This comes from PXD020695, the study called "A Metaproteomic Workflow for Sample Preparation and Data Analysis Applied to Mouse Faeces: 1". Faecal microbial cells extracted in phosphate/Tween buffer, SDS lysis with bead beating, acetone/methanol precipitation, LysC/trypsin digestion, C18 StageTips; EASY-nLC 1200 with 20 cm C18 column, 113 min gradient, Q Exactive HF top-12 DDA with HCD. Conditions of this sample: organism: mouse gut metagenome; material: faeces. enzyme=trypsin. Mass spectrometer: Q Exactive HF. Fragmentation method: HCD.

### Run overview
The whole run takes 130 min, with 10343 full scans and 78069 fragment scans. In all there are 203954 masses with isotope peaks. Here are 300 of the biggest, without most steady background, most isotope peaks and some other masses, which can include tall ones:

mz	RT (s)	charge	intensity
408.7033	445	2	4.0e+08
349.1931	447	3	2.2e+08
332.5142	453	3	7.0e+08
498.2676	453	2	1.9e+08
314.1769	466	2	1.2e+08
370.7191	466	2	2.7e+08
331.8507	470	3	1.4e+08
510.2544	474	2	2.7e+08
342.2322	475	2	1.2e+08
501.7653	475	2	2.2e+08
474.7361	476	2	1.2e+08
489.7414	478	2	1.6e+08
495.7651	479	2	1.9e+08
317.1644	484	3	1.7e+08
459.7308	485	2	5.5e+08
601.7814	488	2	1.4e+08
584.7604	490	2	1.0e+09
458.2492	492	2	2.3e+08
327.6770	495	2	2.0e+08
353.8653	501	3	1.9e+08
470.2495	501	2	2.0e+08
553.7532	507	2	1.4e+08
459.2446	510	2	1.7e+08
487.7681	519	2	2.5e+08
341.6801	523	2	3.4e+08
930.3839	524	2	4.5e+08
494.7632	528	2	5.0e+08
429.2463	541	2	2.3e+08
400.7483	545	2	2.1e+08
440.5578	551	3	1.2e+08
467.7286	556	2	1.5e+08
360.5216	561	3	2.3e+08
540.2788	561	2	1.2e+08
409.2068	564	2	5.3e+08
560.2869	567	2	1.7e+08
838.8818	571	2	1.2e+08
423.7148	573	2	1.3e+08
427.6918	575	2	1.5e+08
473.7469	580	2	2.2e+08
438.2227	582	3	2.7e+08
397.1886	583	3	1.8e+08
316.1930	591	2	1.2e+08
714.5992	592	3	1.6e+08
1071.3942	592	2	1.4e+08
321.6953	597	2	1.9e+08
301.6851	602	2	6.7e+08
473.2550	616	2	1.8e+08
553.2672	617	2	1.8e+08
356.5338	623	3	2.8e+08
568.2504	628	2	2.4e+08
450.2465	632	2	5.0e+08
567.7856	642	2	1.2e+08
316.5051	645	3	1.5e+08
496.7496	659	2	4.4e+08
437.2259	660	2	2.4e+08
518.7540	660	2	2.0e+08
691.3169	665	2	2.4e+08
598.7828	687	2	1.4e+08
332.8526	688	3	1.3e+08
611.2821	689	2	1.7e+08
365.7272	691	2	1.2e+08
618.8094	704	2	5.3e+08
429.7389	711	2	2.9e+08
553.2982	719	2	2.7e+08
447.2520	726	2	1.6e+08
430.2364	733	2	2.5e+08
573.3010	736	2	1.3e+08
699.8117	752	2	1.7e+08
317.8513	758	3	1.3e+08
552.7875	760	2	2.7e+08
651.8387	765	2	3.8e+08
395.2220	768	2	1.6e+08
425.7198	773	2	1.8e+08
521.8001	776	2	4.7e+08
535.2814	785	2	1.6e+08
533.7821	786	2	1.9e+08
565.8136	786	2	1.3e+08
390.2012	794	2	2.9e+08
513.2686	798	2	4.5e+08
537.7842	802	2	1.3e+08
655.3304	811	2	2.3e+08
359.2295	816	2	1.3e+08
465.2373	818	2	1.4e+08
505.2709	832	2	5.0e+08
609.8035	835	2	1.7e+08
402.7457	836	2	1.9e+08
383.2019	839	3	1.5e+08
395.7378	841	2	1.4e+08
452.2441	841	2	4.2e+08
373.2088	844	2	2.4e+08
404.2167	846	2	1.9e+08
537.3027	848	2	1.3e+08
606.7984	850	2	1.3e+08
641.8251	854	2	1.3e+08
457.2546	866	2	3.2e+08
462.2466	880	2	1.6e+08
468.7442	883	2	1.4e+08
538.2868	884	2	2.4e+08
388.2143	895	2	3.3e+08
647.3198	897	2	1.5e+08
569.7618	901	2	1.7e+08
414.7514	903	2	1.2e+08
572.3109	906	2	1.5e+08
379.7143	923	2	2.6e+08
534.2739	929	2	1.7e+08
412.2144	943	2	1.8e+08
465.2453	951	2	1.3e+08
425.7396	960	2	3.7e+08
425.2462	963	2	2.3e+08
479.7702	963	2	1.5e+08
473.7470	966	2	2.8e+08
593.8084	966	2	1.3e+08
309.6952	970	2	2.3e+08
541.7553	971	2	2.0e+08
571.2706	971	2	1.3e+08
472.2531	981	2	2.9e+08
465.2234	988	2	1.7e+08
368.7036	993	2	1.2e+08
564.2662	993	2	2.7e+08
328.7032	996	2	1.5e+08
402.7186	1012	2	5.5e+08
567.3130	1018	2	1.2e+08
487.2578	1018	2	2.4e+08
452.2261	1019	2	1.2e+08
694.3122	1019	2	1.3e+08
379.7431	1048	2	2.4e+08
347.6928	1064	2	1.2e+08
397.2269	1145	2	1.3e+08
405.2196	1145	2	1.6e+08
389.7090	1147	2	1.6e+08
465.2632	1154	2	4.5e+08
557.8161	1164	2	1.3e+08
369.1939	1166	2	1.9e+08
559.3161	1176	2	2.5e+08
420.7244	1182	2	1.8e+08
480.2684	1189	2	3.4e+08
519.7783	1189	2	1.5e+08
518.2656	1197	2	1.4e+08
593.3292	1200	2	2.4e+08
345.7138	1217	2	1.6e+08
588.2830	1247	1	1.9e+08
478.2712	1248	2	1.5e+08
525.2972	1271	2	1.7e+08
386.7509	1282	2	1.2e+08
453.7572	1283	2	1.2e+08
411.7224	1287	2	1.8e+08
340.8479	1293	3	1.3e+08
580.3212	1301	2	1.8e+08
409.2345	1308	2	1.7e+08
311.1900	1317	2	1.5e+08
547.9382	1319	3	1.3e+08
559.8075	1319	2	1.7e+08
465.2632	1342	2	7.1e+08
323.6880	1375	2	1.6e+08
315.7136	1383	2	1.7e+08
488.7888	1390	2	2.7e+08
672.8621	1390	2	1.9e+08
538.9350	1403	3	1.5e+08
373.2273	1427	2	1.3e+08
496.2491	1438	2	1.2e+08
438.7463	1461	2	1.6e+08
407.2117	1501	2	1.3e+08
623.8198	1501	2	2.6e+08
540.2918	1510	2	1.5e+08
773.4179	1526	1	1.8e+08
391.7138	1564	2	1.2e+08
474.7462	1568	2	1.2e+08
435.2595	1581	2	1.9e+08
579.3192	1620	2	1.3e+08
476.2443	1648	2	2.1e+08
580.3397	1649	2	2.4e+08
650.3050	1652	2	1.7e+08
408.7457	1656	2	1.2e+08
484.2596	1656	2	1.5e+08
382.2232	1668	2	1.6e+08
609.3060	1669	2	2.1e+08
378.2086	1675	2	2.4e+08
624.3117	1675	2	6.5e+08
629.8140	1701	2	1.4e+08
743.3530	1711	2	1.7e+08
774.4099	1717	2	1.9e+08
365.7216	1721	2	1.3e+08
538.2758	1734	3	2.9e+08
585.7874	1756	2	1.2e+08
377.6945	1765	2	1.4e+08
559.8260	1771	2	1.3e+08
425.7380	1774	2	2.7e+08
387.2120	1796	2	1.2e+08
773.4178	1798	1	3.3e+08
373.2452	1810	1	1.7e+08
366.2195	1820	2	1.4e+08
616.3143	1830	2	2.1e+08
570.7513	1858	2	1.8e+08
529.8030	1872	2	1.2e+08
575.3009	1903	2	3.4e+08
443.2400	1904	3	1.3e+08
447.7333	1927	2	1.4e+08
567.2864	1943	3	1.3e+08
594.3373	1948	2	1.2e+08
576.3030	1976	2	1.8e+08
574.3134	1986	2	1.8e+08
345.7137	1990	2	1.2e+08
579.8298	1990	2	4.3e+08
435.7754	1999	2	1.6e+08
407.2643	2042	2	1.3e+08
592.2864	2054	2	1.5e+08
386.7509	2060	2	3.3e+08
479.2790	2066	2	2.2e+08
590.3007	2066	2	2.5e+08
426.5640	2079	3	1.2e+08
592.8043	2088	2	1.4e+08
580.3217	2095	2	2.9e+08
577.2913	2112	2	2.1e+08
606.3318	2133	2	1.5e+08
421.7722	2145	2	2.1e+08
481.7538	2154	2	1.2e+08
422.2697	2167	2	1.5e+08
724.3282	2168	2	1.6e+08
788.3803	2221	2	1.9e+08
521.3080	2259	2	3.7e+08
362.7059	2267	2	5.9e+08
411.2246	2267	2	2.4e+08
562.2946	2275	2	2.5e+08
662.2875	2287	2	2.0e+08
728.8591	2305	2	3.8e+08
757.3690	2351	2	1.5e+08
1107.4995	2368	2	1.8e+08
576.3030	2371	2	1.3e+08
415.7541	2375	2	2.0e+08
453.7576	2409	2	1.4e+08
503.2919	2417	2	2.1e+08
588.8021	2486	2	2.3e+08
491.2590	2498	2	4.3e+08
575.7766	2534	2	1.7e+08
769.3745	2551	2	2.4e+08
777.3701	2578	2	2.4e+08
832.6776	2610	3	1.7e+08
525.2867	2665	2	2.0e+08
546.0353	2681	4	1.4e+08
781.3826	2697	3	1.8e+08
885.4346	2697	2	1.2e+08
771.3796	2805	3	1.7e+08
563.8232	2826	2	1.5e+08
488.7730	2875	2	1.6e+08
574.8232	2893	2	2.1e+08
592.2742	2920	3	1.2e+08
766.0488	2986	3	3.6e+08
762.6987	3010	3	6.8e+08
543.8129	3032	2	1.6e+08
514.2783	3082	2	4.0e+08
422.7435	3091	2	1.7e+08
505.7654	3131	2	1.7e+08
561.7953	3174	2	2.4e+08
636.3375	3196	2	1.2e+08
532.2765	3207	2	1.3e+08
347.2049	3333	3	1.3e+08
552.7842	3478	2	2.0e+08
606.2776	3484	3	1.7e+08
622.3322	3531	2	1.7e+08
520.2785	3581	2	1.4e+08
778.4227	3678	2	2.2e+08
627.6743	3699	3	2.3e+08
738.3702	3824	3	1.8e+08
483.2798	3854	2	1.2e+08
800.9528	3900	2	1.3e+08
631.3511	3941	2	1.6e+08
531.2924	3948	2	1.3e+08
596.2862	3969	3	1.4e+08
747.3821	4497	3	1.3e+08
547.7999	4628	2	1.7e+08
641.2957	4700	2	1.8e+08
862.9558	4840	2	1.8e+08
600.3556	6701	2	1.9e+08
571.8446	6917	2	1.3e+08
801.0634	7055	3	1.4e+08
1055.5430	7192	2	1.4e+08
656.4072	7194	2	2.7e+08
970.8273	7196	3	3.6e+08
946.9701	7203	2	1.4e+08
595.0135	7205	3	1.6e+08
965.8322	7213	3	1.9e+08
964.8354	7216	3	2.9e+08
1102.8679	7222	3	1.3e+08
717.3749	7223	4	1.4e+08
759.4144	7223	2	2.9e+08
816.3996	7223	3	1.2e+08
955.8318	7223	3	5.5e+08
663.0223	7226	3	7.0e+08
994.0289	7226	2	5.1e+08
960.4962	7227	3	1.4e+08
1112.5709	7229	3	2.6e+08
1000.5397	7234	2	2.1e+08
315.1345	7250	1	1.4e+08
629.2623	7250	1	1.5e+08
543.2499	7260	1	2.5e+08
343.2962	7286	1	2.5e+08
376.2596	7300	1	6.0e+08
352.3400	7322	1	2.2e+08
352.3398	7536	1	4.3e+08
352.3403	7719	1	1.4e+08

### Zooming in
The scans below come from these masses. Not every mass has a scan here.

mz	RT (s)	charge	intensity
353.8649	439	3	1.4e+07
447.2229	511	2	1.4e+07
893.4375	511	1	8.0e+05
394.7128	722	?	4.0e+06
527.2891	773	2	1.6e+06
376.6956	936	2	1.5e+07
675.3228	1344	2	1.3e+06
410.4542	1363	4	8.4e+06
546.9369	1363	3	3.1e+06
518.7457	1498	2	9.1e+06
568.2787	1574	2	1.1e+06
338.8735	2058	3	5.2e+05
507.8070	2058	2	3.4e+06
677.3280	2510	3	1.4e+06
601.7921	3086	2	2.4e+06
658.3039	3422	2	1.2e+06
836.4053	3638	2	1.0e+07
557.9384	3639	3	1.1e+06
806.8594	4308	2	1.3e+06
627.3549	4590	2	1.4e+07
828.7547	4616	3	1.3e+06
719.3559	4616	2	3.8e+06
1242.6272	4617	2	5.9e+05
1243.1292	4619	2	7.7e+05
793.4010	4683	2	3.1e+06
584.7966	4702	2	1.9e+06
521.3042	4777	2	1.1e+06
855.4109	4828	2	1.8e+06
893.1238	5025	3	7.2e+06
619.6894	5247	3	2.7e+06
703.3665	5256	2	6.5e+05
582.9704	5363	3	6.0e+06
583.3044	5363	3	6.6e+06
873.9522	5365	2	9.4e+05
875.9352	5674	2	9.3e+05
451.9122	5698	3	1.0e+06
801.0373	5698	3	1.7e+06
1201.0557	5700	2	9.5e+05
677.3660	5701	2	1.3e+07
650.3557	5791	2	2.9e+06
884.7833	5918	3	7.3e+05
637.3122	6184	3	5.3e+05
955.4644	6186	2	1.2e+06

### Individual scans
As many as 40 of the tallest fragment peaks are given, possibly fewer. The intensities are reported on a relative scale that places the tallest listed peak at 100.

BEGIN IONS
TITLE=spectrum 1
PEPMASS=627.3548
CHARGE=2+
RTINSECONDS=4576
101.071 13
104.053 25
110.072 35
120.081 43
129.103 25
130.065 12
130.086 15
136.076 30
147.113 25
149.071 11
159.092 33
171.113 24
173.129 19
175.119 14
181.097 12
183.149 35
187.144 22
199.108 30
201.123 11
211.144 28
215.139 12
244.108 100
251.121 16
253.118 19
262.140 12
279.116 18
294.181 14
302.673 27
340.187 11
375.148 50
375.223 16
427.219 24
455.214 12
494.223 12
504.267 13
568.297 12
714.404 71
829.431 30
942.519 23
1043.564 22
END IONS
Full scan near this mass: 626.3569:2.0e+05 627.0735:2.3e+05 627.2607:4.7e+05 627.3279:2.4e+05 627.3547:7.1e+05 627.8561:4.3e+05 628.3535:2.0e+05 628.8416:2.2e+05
Peptide: LPTIDPIEIDK
Confidence: 99%
Peak annotations: {"y1-H2O": 129.103, "y1-NH3": 130.086, "y1": 147.113, "a2": 183.149, "b2": 211.144, "y2": 262.140, "b3-H2O": 294.181, "int PIE": 340.187, "y3": 375.223, "int PTID": 427.219, "int DPIE": 455.214, "y4": 504.267, "int PIEID": 568.297, "y6": 714.404, "y7": 829.431, "y8": 942.519, "y9": 1043.564}

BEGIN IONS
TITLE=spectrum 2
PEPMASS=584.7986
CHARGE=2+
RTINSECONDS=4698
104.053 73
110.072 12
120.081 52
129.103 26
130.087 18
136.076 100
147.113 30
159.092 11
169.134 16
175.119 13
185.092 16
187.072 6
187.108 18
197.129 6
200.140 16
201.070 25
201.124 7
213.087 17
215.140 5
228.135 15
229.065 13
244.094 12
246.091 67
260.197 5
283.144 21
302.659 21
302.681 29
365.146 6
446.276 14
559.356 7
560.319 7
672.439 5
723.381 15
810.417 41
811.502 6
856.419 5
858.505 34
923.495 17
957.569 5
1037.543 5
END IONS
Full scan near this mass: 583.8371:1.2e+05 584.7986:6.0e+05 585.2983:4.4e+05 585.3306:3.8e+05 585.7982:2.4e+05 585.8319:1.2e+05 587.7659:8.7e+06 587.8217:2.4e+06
Peptide: MNISYNWLK
Confidence: 99%
Peak annotations: {"imm. M": 104.053, "y1-H2O": 129.103, "y1-NH3": 130.087, "imm. Y": 136.076, "y1": 147.113, "imm. W": 159.092, "int NI-CO": 200.140, "int IS": 201.124, "int NI": 228.135, "b2-NH3": 229.065, "b2": 246.091, "y2": 260.197, "int SYN": 365.146, "y3": 446.276, "y4": 560.319, "y5": 723.381, "y6": 810.417, "y7": 923.495, "y8": 1037.543}

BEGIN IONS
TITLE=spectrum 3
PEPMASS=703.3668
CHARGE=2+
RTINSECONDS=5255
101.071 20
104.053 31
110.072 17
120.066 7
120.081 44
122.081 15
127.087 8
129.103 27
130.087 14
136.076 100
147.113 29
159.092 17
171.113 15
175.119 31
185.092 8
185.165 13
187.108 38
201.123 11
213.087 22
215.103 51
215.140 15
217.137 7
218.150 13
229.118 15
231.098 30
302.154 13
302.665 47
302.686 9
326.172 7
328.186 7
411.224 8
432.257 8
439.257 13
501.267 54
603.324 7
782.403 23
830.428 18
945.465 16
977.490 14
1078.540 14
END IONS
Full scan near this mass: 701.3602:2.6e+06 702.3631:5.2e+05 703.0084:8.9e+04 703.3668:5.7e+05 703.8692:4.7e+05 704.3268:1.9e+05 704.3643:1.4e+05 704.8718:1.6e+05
Peptide: DVLTFTIDPADAK
Confidence: 99%
Peak annotations: {"imm. F": 120.081, "y1-H2O": 129.103, "y1-NH3": 130.087, "y1": 147.113, "a2": 187.108, "y2-NH3": 201.123, "b2": 215.103, "y2": 218.150, "int IDP": 326.172, "b3": 328.186, "b4-H2O": 411.224, "y5": 501.267, "y8": 830.428, "y9": 977.490, "y10": 1078.540}

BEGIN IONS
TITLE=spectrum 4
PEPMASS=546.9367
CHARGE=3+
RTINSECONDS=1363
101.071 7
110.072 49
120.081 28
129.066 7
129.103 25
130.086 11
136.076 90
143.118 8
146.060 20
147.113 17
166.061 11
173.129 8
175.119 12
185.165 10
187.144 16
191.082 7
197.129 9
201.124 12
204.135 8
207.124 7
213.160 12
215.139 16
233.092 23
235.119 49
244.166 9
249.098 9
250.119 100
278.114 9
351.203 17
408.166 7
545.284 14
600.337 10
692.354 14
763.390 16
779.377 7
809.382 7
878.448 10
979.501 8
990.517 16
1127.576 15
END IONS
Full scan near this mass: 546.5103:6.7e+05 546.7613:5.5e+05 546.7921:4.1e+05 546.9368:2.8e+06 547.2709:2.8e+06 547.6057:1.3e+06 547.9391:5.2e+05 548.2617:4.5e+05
Peptide: NYPHHGAVAFGHFGK
Confidence: 99%
Peak annotations: {"int GA-CO": 101.071, "imm. H": 110.072, "imm. F": 120.081, "int GA": 129.066, "y1-H2O": 129.103, "y1-NH3": 130.086, "imm. Y": 136.076, "y1": 147.113, "y2": 204.135, "int PH-CO": 207.124, "int PH": 235.119, "a2": 250.119, "b2": 278.114, "y3": 351.203, "y5": 545.284, "y6": 692.354, "y7": 763.390, "y10": 990.517, "y11": 1127.576}

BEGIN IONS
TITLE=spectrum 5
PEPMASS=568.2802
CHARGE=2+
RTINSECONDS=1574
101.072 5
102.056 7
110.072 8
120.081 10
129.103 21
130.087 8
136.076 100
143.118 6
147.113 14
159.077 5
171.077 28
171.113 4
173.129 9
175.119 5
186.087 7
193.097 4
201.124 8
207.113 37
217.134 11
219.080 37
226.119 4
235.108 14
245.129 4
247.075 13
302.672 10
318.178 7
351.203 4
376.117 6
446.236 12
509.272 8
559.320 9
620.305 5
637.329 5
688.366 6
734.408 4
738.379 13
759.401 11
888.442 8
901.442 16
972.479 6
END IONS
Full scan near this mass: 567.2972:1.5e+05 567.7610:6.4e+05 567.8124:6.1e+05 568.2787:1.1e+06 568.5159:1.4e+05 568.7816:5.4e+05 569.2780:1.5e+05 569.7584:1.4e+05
Peptide: YAYTQGTGFK
Confidence: 90%
Peak annotations: {"imm. Q": 101.072, "imm. F": 120.081, "y1-H2O": 129.103, "y1-NH3": 130.087, "imm. Y": 136.076, "y1": 147.113, "int GT": 159.077, "int QG": 186.087, "a2": 207.113, "b2": 235.108, "y3": 351.203, "y5": 509.272, "y6-NH3": 620.305, "y6": 637.329, "y7": 738.379, "y8": 901.442, "y9": 972.479}

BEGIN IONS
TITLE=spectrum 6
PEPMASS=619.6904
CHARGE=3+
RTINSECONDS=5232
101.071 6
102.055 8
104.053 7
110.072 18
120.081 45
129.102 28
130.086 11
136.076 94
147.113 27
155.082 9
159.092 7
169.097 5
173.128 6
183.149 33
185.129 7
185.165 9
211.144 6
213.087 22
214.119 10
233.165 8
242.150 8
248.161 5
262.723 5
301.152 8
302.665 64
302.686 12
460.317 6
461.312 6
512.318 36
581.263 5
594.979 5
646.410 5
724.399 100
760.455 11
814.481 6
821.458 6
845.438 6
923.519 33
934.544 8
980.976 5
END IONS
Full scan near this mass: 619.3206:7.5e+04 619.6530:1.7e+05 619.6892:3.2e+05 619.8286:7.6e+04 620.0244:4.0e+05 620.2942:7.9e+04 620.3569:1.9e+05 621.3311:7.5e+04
Peptide: R(+14.02)EVLPDPLYNSVLVTK
Confidence: 45%
Close rivals: RE(+14.02)VLPDPLYNSVLVTK (45%)
The fragments leave the site open.
Peak annotations (first sequence): {"imm. E": 102.055, "y1-H2O": 129.102, "y1-NH3": 130.086, "imm. Y": 136.076, "y1": 147.113, "int LP-CO": 183.149, "int LP": 211.144, "int PD": 213.087, "y2": 248.161, "int NSV": 301.152, "y4": 460.317, "b4": 512.318, "y6": 646.410, "b6": 724.399, "y7": 760.455, "b7": 821.458, "y8": 923.519, "b8": 934.544}

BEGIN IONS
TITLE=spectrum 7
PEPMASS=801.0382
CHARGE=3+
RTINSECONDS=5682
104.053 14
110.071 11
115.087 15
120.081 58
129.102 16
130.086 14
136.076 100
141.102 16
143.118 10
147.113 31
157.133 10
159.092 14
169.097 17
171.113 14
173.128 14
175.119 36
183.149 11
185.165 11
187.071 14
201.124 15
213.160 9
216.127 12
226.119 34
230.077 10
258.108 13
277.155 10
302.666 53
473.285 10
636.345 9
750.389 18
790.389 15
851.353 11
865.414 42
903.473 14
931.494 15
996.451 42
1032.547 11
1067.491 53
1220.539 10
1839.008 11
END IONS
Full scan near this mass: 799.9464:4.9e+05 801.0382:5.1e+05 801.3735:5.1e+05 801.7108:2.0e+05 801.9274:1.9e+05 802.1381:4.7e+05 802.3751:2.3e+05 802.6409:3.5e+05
Peptide: VAYTDDWGPQSIAMDNYNAIR as its M+1 isotope
Confidence: 98%
Peak annotations: {"imm. M": 104.053, "imm. Y": 136.076, "a2": 143.118, "imm. W": 159.092, "b2": 171.113, "int SI-CO": 173.128, "y1": 175.119, "int SI": 201.124, "int PQ": 226.119, "int DN": 230.077, "y4": 473.285, "y5": 636.345, "y6": 750.389, "b7": 851.353, "y7": 865.414, "y8": 996.451, "y9": 1067.491}

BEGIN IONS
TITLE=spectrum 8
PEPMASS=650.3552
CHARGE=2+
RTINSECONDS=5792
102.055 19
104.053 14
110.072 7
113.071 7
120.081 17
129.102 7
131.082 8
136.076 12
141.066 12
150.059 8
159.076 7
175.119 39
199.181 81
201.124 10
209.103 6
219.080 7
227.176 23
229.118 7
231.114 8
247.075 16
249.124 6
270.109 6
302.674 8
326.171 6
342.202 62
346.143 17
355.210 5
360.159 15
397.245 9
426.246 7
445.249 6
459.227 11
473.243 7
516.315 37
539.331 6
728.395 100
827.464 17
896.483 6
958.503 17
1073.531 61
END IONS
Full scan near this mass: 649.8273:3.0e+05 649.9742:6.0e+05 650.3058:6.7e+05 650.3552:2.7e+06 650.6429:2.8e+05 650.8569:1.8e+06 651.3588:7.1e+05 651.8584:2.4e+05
Peptide: unassigned

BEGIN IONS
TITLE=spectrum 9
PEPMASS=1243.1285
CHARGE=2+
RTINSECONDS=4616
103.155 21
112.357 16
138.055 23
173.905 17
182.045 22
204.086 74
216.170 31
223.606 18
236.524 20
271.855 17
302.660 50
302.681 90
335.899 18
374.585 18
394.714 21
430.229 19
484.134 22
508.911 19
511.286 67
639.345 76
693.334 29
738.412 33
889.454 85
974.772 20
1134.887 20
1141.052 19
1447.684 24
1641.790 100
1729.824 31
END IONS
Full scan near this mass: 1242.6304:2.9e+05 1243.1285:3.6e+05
Peptide: GSLTAVGAVSPPGGDLSEPVSQATMR as its M+1 isotope
Confidence: 60%
Peak annotations: {"b5": 430.229, "b6-H2O": 511.286, "b8-H2O": 639.345, "y6": 693.334, "b9-H2O": 738.412, "y8": 889.454, "y14": 1447.684, "y16": 1641.790}

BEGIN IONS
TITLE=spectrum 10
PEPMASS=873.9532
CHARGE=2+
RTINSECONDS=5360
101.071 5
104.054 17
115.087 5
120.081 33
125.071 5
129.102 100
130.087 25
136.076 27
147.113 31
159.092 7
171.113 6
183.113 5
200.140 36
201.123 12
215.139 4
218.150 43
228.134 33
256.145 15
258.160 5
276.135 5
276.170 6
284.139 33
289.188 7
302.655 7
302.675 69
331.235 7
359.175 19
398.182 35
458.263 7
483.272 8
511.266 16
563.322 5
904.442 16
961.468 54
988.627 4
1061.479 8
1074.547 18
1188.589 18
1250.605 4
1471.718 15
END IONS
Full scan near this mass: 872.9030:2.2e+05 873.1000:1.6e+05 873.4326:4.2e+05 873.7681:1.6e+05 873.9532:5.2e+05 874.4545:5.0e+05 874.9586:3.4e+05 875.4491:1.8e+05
Peptide: KFPWNIGPDEMTIAK
Confidence: 99%
Peak annotations: {"imm. M": 104.054, "imm. F": 120.081, "y1-H2O": 129.102, "y1-NH3": 130.087, "y1": 147.113, "imm. W": 159.092, "int IG": 171.113, "y2-H2O": 200.140, "y2-NH3": 201.123, "int TI": 215.139, "y2": 218.150, "int NI": 228.134, "int PW-CO": 256.145, "b2-H2O": 258.160, "b2": 276.170, "int PW": 284.139, "y3": 331.235, "int PWN": 398.182, "int PWNI": 511.266, "y5": 563.322, "y8": 904.442, "y9": 961.468, "y10": 1074.547, "y11": 1188.589, "y13": 1471.718}

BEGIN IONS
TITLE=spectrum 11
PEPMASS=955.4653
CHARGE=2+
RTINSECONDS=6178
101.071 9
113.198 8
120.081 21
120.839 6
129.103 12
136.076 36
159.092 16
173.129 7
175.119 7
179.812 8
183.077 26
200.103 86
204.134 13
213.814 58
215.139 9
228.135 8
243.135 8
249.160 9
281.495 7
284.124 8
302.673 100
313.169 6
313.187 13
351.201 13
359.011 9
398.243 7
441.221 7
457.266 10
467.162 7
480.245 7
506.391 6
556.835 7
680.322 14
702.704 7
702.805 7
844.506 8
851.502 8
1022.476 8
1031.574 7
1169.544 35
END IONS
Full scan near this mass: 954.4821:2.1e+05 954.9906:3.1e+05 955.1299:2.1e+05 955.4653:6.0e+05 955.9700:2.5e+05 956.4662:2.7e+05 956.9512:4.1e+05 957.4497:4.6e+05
Peptide: AQLEEGLFNLDAEEFGK
Confidence: 99%
Peak annotations: {"imm. Q": 101.071, "imm. F": 120.081, "y1-H2O": 129.103, "b2-NH3": 183.077, "b2": 200.103, "y2": 204.134, "b3": 313.187, "y3": 351.201, "y4": 480.245, "y6": 680.322, "y9": 1022.476, "y10": 1169.544}

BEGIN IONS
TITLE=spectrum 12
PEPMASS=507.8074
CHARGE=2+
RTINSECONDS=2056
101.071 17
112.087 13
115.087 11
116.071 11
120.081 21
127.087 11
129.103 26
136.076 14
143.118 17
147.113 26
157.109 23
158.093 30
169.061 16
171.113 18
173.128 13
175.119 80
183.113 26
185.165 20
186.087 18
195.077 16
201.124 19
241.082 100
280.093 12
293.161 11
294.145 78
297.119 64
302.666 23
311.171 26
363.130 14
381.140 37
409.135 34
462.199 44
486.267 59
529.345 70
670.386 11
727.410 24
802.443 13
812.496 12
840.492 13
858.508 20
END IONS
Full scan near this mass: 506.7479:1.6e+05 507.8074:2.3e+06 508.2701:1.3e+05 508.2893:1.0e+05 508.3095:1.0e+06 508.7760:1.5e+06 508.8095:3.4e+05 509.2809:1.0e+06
Peptide: RTLDALGLR
Confidence: 99%
Peak annotations: {"imm. R-NH3": 112.087, "y1-H2O": 157.109, "y1-NH3": 158.093, "y1": 175.119, "b4": 486.267, "y5": 529.345, "b6": 670.386, "b7": 727.410, "a8": 812.496, "b8": 840.492, "y8": 858.508}

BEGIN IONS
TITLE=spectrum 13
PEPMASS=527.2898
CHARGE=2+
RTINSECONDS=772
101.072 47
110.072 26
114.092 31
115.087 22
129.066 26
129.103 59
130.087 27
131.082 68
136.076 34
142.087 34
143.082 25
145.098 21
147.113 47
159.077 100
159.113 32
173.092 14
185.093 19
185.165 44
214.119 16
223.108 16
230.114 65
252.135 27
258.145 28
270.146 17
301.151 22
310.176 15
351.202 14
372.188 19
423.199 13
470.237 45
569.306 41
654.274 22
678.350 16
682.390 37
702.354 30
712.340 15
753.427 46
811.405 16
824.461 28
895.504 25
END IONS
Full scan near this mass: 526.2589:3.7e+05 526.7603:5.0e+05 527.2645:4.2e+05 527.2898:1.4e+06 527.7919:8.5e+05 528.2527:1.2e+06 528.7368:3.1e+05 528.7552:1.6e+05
Peptide: SAAAALVGHEK
Confidence: 99%
Peak annotations: {"imm. H": 110.072, "int AA-CO": 115.087, "y1-H2O": 129.103, "y1-NH3": 130.087, "a2": 131.082, "int AA": 143.082, "y1": 147.113, "b2": 159.077, "int AAA": 214.119, "b3": 230.114, "y2-H2O": 258.145, "b4": 301.151, "b5": 372.188, "int VGHE": 423.199, "y4": 470.237, "y5": 569.306, "y6": 682.390, "y7": 753.427, "y8": 824.461, "y9": 895.504}

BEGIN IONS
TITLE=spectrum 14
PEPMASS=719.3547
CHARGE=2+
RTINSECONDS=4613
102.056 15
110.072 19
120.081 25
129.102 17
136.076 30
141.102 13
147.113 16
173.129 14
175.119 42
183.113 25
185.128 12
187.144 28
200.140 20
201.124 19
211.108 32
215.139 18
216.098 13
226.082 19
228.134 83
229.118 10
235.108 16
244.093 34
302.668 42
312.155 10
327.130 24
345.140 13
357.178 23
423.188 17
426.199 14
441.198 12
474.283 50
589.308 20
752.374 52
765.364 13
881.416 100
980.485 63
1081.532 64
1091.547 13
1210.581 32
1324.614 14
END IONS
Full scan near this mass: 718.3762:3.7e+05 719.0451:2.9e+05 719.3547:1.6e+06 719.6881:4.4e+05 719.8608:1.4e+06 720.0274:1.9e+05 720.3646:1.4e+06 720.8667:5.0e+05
Peptide: INETVEYDWLR
Confidence: 99%
Peak annotations: {"imm. E": 102.056, "imm. Y": 136.076, "int TV-CO": 173.129, "y1": 175.119, "int TV-H2O": 183.113, "a2": 200.140, "int TV": 201.124, "b2-NH3": 211.108, "int NE-CO": 216.098, "int NE-H2O": 226.082, "b2": 228.134, "int VE": 229.118, "int NE": 244.093, "int NET-H2O": 327.130, "int NET": 345.140, "b3": 357.178, "b4-NH3": 441.198, "y3": 474.283, "y4": 589.308, "y5": 752.374, "y6": 881.416, "y7": 980.485, "y8": 1081.532, "y9": 1210.581, "y10": 1324.614}

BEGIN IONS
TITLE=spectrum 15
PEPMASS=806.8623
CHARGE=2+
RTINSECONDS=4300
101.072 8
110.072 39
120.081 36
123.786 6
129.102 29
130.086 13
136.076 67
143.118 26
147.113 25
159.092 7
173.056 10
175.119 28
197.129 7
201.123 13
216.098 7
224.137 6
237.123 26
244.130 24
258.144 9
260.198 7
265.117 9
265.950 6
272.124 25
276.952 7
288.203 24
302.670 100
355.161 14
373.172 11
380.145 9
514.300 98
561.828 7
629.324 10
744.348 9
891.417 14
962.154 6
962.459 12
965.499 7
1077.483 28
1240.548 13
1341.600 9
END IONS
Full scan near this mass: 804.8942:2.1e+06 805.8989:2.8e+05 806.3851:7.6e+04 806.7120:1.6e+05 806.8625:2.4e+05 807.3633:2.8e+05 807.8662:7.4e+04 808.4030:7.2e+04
Peptide: DGVTYDAFDDPELR
Confidence: 99%
Peak annotations: {"imm. F": 120.081, "imm. Y": 136.076, "b2": 173.056, "y1": 175.119, "int VT": 201.123, "int TY-CO": 237.123, "a3": 244.130, "int GVT": 258.144, "int TY": 265.117, "b3": 272.124, "y2": 288.203, "b4-H2O": 355.161, "b4": 373.172, "int TYD": 380.145, "y4": 514.300, "y5": 629.324, "y6": 744.348, "y7": 891.417, "y8": 962.459, "y9": 1077.483, "y10": 1240.548, "y11": 1341.600}

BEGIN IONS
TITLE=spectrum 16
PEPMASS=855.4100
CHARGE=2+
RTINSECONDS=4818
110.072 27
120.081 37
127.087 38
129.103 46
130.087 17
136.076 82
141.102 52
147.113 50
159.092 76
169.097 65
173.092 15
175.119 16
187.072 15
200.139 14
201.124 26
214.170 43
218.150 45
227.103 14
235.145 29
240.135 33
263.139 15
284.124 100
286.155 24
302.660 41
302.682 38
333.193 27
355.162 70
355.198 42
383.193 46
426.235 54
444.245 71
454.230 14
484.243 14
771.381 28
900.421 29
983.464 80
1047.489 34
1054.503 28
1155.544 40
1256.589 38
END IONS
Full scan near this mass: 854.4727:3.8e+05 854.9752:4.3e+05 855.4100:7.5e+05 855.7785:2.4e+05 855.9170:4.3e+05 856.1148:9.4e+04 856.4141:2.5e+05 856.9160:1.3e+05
Peptide: APADVTTAPDYGAFWK
Confidence: 90%
Peak annotations: {"imm. F": 120.081, "y1-H2O": 129.103, "y1-NH3": 130.087, "imm. Y": 136.076, "a2": 141.102, "y1": 147.113, "imm. W": 159.092, "b2": 169.097, "int TA": 173.092, "int AD": 187.072, "int VT": 201.124, "b3": 240.135, "int PAD": 284.124, "y2": 333.193, "b4": 355.162, "int PADV": 383.193, "a5": 426.235, "b5": 454.230, "int PADVT": 484.243, "y6": 771.381, "y8": 983.464, "y9": 1054.503, "y10": 1155.544, "y11": 1256.589}

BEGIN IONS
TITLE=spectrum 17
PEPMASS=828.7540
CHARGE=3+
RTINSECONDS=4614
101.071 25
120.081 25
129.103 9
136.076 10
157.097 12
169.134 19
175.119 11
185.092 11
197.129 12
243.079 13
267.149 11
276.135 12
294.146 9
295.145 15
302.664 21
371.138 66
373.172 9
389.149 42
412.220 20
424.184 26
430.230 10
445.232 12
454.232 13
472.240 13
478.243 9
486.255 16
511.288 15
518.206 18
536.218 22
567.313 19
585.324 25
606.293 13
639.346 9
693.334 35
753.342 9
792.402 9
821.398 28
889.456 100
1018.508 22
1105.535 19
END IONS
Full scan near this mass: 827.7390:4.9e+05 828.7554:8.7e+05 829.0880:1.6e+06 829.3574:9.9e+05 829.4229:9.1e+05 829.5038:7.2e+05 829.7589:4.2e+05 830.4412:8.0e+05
Peptide: GSLTAVGAVSPPGGDLSEPVSQATMR
Confidence: 90%
Peak annotations: {"imm. Q": 101.071, "int VG-CO": 129.103, "int VG": 157.097, "int PV-CO": 169.134, "y1": 175.119, "int SP": 185.092, "int PV": 197.129, "y5-NH3++": 295.145, "int GDLS": 373.172, "b5-H2O": 412.220, "int PPGGD": 424.184, "b5": 430.230, "y8++": 445.232, "y4": 478.243, "b6-H2O": 511.288, "b8-H2O": 639.346, "y6": 693.334, "y7": 792.402, "y16++": 821.398, "y8": 889.456, "y9": 1018.508, "y10": 1105.535}

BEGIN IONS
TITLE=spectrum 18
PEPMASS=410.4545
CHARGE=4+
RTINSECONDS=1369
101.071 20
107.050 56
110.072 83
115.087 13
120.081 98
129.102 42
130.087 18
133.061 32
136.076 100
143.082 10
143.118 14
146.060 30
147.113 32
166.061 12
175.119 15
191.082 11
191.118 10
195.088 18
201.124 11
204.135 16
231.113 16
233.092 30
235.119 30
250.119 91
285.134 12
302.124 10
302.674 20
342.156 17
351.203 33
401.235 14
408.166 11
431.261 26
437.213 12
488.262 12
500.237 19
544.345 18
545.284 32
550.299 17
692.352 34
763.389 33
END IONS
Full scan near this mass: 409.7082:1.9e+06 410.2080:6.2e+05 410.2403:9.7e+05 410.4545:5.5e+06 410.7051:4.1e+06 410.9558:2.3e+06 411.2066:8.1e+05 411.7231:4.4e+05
The same neutral mass as scan 4, in a different charge state and at about the same time. Recurring here: scan 4's y1, y2, y3, y5, y6 and y7.
Peptide: NYPHHGAVAFGHFGK
Confidence: 99%
Peak annotations: {"imm. H": 110.072, "imm. F": 120.081, "y1-H2O": 129.102, "y1-NH3": 130.087, "imm. Y": 136.076, "y1": 147.113, "int HG": 195.088, "y2": 204.135, "int PH": 235.119, "a2": 250.119, "int HF": 285.134, "int FGH": 342.156, "y3": 351.203, "y4": 488.262, "int PHHGA": 500.237, "y5": 545.284, "y6": 692.352, "y7": 763.389}

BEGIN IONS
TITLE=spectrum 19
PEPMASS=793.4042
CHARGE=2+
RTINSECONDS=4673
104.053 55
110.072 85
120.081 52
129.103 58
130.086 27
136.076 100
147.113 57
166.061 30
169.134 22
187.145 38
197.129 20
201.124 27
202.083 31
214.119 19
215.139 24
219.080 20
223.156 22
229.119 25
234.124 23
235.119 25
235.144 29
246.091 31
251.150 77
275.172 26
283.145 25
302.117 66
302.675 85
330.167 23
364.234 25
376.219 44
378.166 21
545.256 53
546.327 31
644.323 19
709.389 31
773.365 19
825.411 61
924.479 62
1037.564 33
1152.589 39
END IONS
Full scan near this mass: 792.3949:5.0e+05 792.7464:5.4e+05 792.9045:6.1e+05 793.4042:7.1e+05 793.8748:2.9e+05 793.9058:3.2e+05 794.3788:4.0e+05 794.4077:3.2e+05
Peptide: MSTIDLSQYGITGAK as its M+1 isotope
Confidence: 99%
Peak annotations: {"imm. M": 104.053, "y1-H2O": 129.103, "y1-NH3": 130.086, "imm. Y": 136.076, "y1": 147.113, "y2-NH3": 201.124, "b2": 219.080, "y3": 275.172, "b3-H2O": 302.117, "int TID": 330.167, "y4": 376.219, "y6": 546.327, "y7": 709.389, "y9": 924.479, "y10": 1037.564, "y11": 1152.589}

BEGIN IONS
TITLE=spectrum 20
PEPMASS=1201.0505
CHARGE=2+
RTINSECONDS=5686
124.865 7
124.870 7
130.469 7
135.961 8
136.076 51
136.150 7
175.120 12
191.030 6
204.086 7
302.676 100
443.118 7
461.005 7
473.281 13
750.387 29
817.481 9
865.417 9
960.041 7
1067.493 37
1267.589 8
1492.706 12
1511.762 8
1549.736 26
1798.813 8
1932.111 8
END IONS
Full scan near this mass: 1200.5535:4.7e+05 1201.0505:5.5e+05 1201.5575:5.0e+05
Peptide: VAYTDDWGPQSIAMDNYNAIR as its M+1 isotope
Confidence: 90%
Peak annotations: {"imm. Y": 136.076, "y1": 175.120, "y4": 473.281, "y6": 750.387, "y7": 865.417, "y9": 1067.493, "y11": 1267.589, "y13": 1492.706, "y14": 1549.736}

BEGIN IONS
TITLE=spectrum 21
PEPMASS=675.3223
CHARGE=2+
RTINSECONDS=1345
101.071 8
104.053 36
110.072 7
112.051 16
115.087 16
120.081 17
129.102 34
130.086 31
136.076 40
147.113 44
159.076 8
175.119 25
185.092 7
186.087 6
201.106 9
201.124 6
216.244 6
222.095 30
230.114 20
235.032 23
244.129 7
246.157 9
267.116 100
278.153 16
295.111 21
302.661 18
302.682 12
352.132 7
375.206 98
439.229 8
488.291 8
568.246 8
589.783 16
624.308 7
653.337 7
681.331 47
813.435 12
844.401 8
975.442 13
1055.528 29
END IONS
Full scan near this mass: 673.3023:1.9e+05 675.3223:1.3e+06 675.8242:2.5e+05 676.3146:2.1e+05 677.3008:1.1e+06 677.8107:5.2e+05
Peptide: MYGGQSTHIPMK
Confidence: 95%
Peak annotations: {"imm. Q": 101.071, "imm. M": 104.053, "imm. H": 110.072, "y1-H2O": 129.102, "y1-NH3": 130.086, "imm. Y": 136.076, "y1": 147.113, "int GQ": 186.087, "a2": 267.116, "y2": 278.153, "b2": 295.111, "b3": 352.132, "y3": 375.206, "int STHI": 439.229, "y4": 488.291, "y7": 813.435, "b9": 975.442, "y10": 1055.528}

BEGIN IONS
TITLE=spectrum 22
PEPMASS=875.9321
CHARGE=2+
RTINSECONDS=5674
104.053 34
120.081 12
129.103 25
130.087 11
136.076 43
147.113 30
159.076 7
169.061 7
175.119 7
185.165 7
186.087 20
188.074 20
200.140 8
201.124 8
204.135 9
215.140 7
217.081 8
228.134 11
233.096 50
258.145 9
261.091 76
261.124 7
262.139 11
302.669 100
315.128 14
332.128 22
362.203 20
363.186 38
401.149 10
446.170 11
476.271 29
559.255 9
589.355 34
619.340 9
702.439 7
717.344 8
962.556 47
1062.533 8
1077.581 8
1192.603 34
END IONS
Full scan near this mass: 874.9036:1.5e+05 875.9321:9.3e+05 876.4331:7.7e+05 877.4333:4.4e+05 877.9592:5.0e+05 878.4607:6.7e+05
Peptide: MEANLDN(+0.98)PYILITDK
Confidence: 99%
Peak annotations: {"imm. M": 104.053, "y1-H2O": 129.103, "y1-NH3": 130.087, "imm. Y": 136.076, "y1": 147.113, "int AN": 186.087, "int NL-CO": 200.140, "int IT": 215.140, "int TD": 217.081, "int NL": 228.134, "a2": 233.096, "b2": 261.091, "int PY": 261.124, "y2": 262.139, "int EAN": 315.128, "b3": 332.128, "y3": 363.186, "b4": 446.170, "y4": 476.271, "b5": 559.255, "y5": 589.355, "y6": 702.439, "y8": 962.556, "y9": 1077.581, "y10": 1192.603}

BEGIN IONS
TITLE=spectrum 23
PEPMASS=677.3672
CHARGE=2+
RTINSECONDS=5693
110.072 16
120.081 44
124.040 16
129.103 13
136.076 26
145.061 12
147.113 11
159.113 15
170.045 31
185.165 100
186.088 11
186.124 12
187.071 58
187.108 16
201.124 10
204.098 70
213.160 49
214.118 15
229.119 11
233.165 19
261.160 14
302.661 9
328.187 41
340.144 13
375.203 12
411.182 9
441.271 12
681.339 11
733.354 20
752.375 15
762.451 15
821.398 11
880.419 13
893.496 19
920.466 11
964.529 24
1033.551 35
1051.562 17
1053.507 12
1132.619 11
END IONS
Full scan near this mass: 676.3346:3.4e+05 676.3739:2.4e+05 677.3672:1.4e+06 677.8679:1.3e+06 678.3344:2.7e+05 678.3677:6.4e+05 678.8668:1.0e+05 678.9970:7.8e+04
Peptide: VLDLIAHMASVNA
Confidence: 99%
Peak annotations: {"imm. H": 110.072, "int SV-CO": 159.113, "a2": 185.165, "y2-H2O": 186.088, "int VN-CO": 186.124, "y2-NH3": 187.071, "int SV": 187.108, "int LD-CO": 201.124, "y2": 204.098, "b2": 213.160, "int VN": 214.118, "int LD": 229.119, "b3": 328.187, "int AHM": 340.144, "int AHMA": 411.182, "b4": 441.271, "b7": 762.451, "b8": 893.496, "b9": 964.529, "b10-H2O": 1033.551, "b10": 1051.562, "b11-H2O": 1132.619}

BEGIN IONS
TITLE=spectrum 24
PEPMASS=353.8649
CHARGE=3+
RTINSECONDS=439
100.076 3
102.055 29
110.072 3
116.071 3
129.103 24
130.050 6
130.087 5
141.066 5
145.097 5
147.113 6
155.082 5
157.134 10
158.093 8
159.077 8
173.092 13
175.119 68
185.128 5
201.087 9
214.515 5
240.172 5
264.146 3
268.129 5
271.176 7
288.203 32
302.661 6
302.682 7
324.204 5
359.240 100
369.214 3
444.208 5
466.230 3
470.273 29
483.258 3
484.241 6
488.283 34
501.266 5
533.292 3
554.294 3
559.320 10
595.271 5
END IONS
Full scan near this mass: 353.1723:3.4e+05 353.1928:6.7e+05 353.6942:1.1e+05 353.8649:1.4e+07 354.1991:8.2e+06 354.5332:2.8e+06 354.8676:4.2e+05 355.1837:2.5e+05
Peptide: KKEDAEAIR
Confidence: 99%
Peak annotations: {"imm. E": 102.055, "b2++": 129.103, "int AI-CO": 157.134, "y1-NH3": 158.093, "int AE-CO": 173.092, "y1": 175.119, "int AI": 185.128, "int AE": 201.087, "b2-NH3": 240.172, "y2-NH3": 271.176, "y2": 288.203, "y3": 359.240, "b3-NH3": 369.214, "int KEDA": 444.208, "y4-H2O": 470.273, "b4-H2O": 483.258, "b4-NH3": 484.241, "y4": 488.283, "b4": 501.266, "b5-H2O": 554.294, "y5": 559.320}

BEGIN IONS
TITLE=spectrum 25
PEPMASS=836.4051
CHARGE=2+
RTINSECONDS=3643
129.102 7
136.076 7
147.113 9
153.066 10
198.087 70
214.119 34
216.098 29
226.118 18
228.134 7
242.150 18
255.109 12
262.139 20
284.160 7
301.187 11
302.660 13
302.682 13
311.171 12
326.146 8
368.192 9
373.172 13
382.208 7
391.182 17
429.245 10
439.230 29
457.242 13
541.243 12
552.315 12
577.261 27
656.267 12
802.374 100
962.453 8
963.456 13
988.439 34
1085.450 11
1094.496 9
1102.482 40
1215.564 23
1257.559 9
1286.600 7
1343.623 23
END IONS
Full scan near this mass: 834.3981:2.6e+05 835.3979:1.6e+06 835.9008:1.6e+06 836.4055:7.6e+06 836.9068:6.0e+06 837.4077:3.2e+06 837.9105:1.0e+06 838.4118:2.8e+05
Peptide: GSALGALNGEPQWEDK
Confidence: 99%
Peak annotations: {"y1-H2O": 129.102, "y1": 147.113, "b3-H2O": 198.087, "b3": 216.098, "int PQ": 226.118, "int LN": 228.134, "int ALG": 242.150, "y2": 262.139, "b4-H2O": 311.171, "b5-H2O": 368.192, "y3-H2O": 373.172, "y3": 391.182, "a6": 429.245, "b6-H2O": 439.230, "b6": 457.242, "int EPQW": 541.243, "b7-H2O": 552.315, "y4": 577.261, "int PQWED": 656.267, "y6": 802.374, "y8": 988.439, "y9-NH3": 1085.450, "y9": 1102.482, "y10": 1215.564, "y11": 1286.600, "y12": 1343.623}

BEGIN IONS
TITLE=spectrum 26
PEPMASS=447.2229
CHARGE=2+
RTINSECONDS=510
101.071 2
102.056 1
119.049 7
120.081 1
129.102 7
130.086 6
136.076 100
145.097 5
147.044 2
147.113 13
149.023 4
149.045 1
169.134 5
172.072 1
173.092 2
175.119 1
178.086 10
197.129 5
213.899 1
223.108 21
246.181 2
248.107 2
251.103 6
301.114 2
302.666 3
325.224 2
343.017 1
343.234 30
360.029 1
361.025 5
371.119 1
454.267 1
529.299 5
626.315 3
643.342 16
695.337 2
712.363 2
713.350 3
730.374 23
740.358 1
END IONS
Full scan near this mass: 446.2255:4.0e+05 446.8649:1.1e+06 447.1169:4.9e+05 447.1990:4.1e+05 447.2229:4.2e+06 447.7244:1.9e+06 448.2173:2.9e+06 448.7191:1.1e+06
Peptide: YSNGEPVK
Confidence: 99%
Peak annotations: {"imm. E": 102.056, "y1-H2O": 129.102, "y1-NH3": 130.086, "imm. Y": 136.076, "y1": 147.113, "int PV-CO": 169.134, "int NG": 172.072, "int PV": 197.129, "a2": 223.108, "y2": 246.181, "b2": 251.103, "int NGE": 301.114, "y3-H2O": 325.224, "y3": 343.234, "y4-H2O": 454.267, "y5": 529.299, "y6-NH3": 626.315, "y6": 643.342, "y7-H2O": 712.363, "y7-NH3": 713.350, "y7": 730.374}

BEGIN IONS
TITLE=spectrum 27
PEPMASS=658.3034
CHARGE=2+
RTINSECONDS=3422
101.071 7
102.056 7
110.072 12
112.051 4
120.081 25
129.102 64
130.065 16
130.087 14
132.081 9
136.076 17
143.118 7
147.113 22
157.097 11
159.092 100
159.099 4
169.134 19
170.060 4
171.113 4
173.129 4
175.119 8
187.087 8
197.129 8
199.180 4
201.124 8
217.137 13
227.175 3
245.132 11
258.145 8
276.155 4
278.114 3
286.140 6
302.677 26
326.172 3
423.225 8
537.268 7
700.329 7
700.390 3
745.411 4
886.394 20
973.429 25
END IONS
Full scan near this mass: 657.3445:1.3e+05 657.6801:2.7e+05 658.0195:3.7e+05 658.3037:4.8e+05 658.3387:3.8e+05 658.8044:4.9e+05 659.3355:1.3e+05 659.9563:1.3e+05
Peptide: GVWSGEYNFEK
Confidence: 99%
Peak annotations: {"imm. E": 102.056, "imm. F": 120.081, "a2": 129.102, "y1-NH3": 130.087, "imm. Y": 136.076, "y1": 147.113, "b2": 157.097, "imm. W": 159.092, "y2-H2O": 258.145, "y2": 276.155, "int YN": 278.114, "y3": 423.225, "y4": 537.268, "y5": 700.329, "y7": 886.394, "y8": 973.429}

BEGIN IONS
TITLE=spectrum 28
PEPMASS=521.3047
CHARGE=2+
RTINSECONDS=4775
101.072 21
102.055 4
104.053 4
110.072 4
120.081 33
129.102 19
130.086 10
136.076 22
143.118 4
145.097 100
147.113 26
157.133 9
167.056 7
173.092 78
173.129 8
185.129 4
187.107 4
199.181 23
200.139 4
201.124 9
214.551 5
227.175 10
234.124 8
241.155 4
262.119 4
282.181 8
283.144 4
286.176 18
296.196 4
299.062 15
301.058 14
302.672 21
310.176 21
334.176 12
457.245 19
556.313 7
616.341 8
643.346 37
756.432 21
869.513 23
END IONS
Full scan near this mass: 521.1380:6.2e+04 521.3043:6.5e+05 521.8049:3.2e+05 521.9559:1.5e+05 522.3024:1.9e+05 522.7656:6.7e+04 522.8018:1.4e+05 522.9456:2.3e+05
Peptide: TALISVFYK
Confidence: 99%
Peak annotations: {"imm. F": 120.081, "y1-H2O": 129.102, "y1-NH3": 130.086, "imm. Y": 136.076, "a2": 145.097, "y1": 147.113, "int AL-CO": 157.133, "b2": 173.092, "int IS-CO": 173.129, "int AL": 185.129, "int SV": 187.107, "int LI-CO": 199.181, "int IS": 201.124, "int LI": 227.175, "b3": 286.176, "y2": 310.176, "int SVF": 334.176, "y3": 457.245, "y4": 556.313, "y5": 643.346, "y6": 756.432, "y7": 869.513}

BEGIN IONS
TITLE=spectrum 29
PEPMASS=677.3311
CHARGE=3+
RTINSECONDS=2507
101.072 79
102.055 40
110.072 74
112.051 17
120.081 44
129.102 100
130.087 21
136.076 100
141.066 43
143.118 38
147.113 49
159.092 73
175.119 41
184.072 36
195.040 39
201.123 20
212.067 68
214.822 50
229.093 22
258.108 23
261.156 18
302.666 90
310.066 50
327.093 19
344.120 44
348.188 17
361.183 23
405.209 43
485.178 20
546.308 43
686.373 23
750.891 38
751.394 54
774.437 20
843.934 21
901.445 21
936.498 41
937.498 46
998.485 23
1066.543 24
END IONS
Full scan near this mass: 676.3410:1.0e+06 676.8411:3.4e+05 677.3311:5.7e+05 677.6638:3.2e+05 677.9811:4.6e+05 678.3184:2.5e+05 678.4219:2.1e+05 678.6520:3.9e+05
Peptide: NNDWEQGIRPSNTLGSGGK
Confidence: 90%
Peak annotations: {"imm. Q": 101.072, "imm. E": 102.055, "y1-H2O": 129.102, "y1-NH3": 130.087, "y1": 147.113, "imm. W": 159.092, "b2-NH3": 212.067, "b2": 229.093, "y3": 261.156, "b3-NH3": 327.093, "b3": 344.120, "y4": 348.188, "y5": 405.209, "y14++": 686.373, "y15++": 750.891, "y15++ isotope": 751.394, "y16++": 843.934, "y17++": 901.445}

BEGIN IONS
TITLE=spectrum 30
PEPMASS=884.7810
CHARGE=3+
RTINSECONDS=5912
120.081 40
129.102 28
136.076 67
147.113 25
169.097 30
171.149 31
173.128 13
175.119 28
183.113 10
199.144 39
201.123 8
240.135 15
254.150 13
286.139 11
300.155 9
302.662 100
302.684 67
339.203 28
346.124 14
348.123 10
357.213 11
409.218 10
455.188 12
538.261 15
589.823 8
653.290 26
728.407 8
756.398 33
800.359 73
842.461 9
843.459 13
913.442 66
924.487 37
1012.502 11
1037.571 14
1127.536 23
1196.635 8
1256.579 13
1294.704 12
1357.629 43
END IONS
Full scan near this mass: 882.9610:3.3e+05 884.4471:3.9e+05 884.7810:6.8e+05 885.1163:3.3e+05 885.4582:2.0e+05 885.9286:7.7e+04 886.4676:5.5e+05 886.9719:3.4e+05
Peptide: ATRPGATTPALGTVTEDVIFDEYAR as its M+1 isotope
Confidence: 99%
Peak annotations: {"imm. F": 120.081, "imm. Y": 136.076, "int PA": 169.097, "int TV-CO": 173.128, "y1": 175.119, "int TV-H2O": 183.113, "int TV": 201.123, "int TTP": 300.155, "int PALG": 339.203, "int TED": 346.124, "y3": 409.218, "y4": 538.261, "y5": 653.290, "a8": 728.407, "b8": 756.398, "y6": 800.359, "y7": 913.442, "b10": 924.487, "y8": 1012.502, "b11": 1037.571, "y9": 1127.536, "y10": 1256.579, "b14": 1294.704, "y11": 1357.629}

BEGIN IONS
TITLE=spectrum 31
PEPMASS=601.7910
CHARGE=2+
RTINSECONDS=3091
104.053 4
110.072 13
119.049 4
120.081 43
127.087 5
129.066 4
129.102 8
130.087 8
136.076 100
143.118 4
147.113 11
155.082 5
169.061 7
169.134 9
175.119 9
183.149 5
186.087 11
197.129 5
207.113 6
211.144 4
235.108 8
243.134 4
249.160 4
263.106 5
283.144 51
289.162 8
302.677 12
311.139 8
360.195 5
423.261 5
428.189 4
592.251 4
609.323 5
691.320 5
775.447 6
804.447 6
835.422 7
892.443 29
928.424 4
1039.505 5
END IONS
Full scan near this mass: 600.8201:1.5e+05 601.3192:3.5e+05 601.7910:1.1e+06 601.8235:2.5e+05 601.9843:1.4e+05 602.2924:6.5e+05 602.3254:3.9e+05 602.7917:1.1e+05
Peptide: YFGPEGELYK
Confidence: 99%
Peak annotations: {"imm. F": 120.081, "int GP-CO": 127.087, "y1-H2O": 129.102, "y1-NH3": 130.087, "imm. Y": 136.076, "y1": 147.113, "int GP": 155.082, "int EL": 243.134, "a2": 283.144, "b2": 311.139, "y3": 423.261, "y5": 609.323, "y7": 835.422, "y8": 892.443, "y9": 1039.505}

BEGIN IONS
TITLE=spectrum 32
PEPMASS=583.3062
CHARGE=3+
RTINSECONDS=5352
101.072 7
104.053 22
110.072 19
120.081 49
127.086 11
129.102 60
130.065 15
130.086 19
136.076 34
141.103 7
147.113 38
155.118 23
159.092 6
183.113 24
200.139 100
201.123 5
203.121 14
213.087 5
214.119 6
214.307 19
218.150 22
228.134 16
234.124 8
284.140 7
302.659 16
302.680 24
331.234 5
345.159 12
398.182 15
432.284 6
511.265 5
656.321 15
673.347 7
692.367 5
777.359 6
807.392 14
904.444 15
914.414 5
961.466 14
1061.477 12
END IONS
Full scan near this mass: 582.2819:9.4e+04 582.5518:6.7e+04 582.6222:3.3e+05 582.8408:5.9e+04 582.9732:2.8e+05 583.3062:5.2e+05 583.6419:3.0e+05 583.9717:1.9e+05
Peptide: KFPWNIGPDEMTIAK as its M+1 isotope
Confidence: 99%
Peak annotations: {"imm. M": 104.053, "imm. F": 120.081, "y1-H2O": 129.102, "y1-NH3": 130.086, "y1": 147.113, "imm. W": 159.092, "y2-H2O": 200.139, "y2-NH3": 201.123, "y2": 218.150, "y3": 331.234, "int PWN": 398.182, "y4": 432.284, "int PWNI": 511.265, "b5-NH3": 656.321, "b5": 673.347, "y6": 692.367, "y7": 807.392, "y8": 904.444, "y9": 961.466}

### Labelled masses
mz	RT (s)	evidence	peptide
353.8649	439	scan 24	KKEDAEAIR
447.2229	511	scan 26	YSNGEPVK
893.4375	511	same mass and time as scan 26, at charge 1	YSNGEPVK
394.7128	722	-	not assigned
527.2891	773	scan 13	SAAAALVGHEK
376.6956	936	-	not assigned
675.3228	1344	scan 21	MYGGQSTHIPMK
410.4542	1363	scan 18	NYPHHGAVAFGHFGK
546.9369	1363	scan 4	NYPHHGAVAFGHFGK
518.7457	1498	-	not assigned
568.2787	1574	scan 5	YAYTQGTGFK
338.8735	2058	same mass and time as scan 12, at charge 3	RTLDALGLR
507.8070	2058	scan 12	RTLDALGLR
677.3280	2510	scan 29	NNDWEQGIRPSNTLGSGGK
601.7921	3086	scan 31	YFGPEGELYK
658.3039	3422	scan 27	GVWSGEYNFEK
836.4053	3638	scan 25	GSALGALNGEPQWEDK
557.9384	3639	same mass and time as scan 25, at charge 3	GSALGALNGEPQWEDK
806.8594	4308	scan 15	DGVTYDAFDDPELR
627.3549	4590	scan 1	LPTIDPIEIDK
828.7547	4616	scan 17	GSLTAVGAVSPPGGDLSEPVSQATMR
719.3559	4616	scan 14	INETVEYDWLR
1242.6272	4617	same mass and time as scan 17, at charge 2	GSLTAVGAVSPPGGDLSEPVSQATMR
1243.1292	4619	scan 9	GSLTAVGAVSPPGGDLSEPVSQATMR as its M+1 isotope (uncertain)
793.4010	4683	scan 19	MSTIDLSQYGITGAK as its M+1 isotope
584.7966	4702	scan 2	MNISYNWLK
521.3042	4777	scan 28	TALISVFYK
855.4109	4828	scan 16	APADVTTAPDYGAFWK
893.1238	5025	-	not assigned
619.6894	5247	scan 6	R(+14.02)EVLPDPLYNSVLVTK (site uncertain)
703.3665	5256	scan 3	DVLTFTIDPADAK
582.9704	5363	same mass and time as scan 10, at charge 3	KFPWNIGPDEMTIAK
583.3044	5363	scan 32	KFPWNIGPDEMTIAK as its M+1 isotope
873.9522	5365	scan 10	KFPWNIGPDEMTIAK
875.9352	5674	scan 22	MEANLDN(+0.98)PYILITDK
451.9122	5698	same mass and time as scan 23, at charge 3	VLDLIAHMASVNA
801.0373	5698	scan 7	VAYTDDWGPQSIAMDNYNAIR as its M+1 isotope
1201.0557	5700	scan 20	VAYTDDWGPQSIAMDNYNAIR as its M+1 isotope
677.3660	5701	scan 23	VLDLIAHMASVNA
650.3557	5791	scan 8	not assigned
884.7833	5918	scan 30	ATRPGATTPALGTVTEDVIFDEYAR as its M+1 isotope
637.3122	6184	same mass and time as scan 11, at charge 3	AQLEEGLFNLDAEEFGK
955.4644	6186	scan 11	AQLEEGLFNLDAEEFGK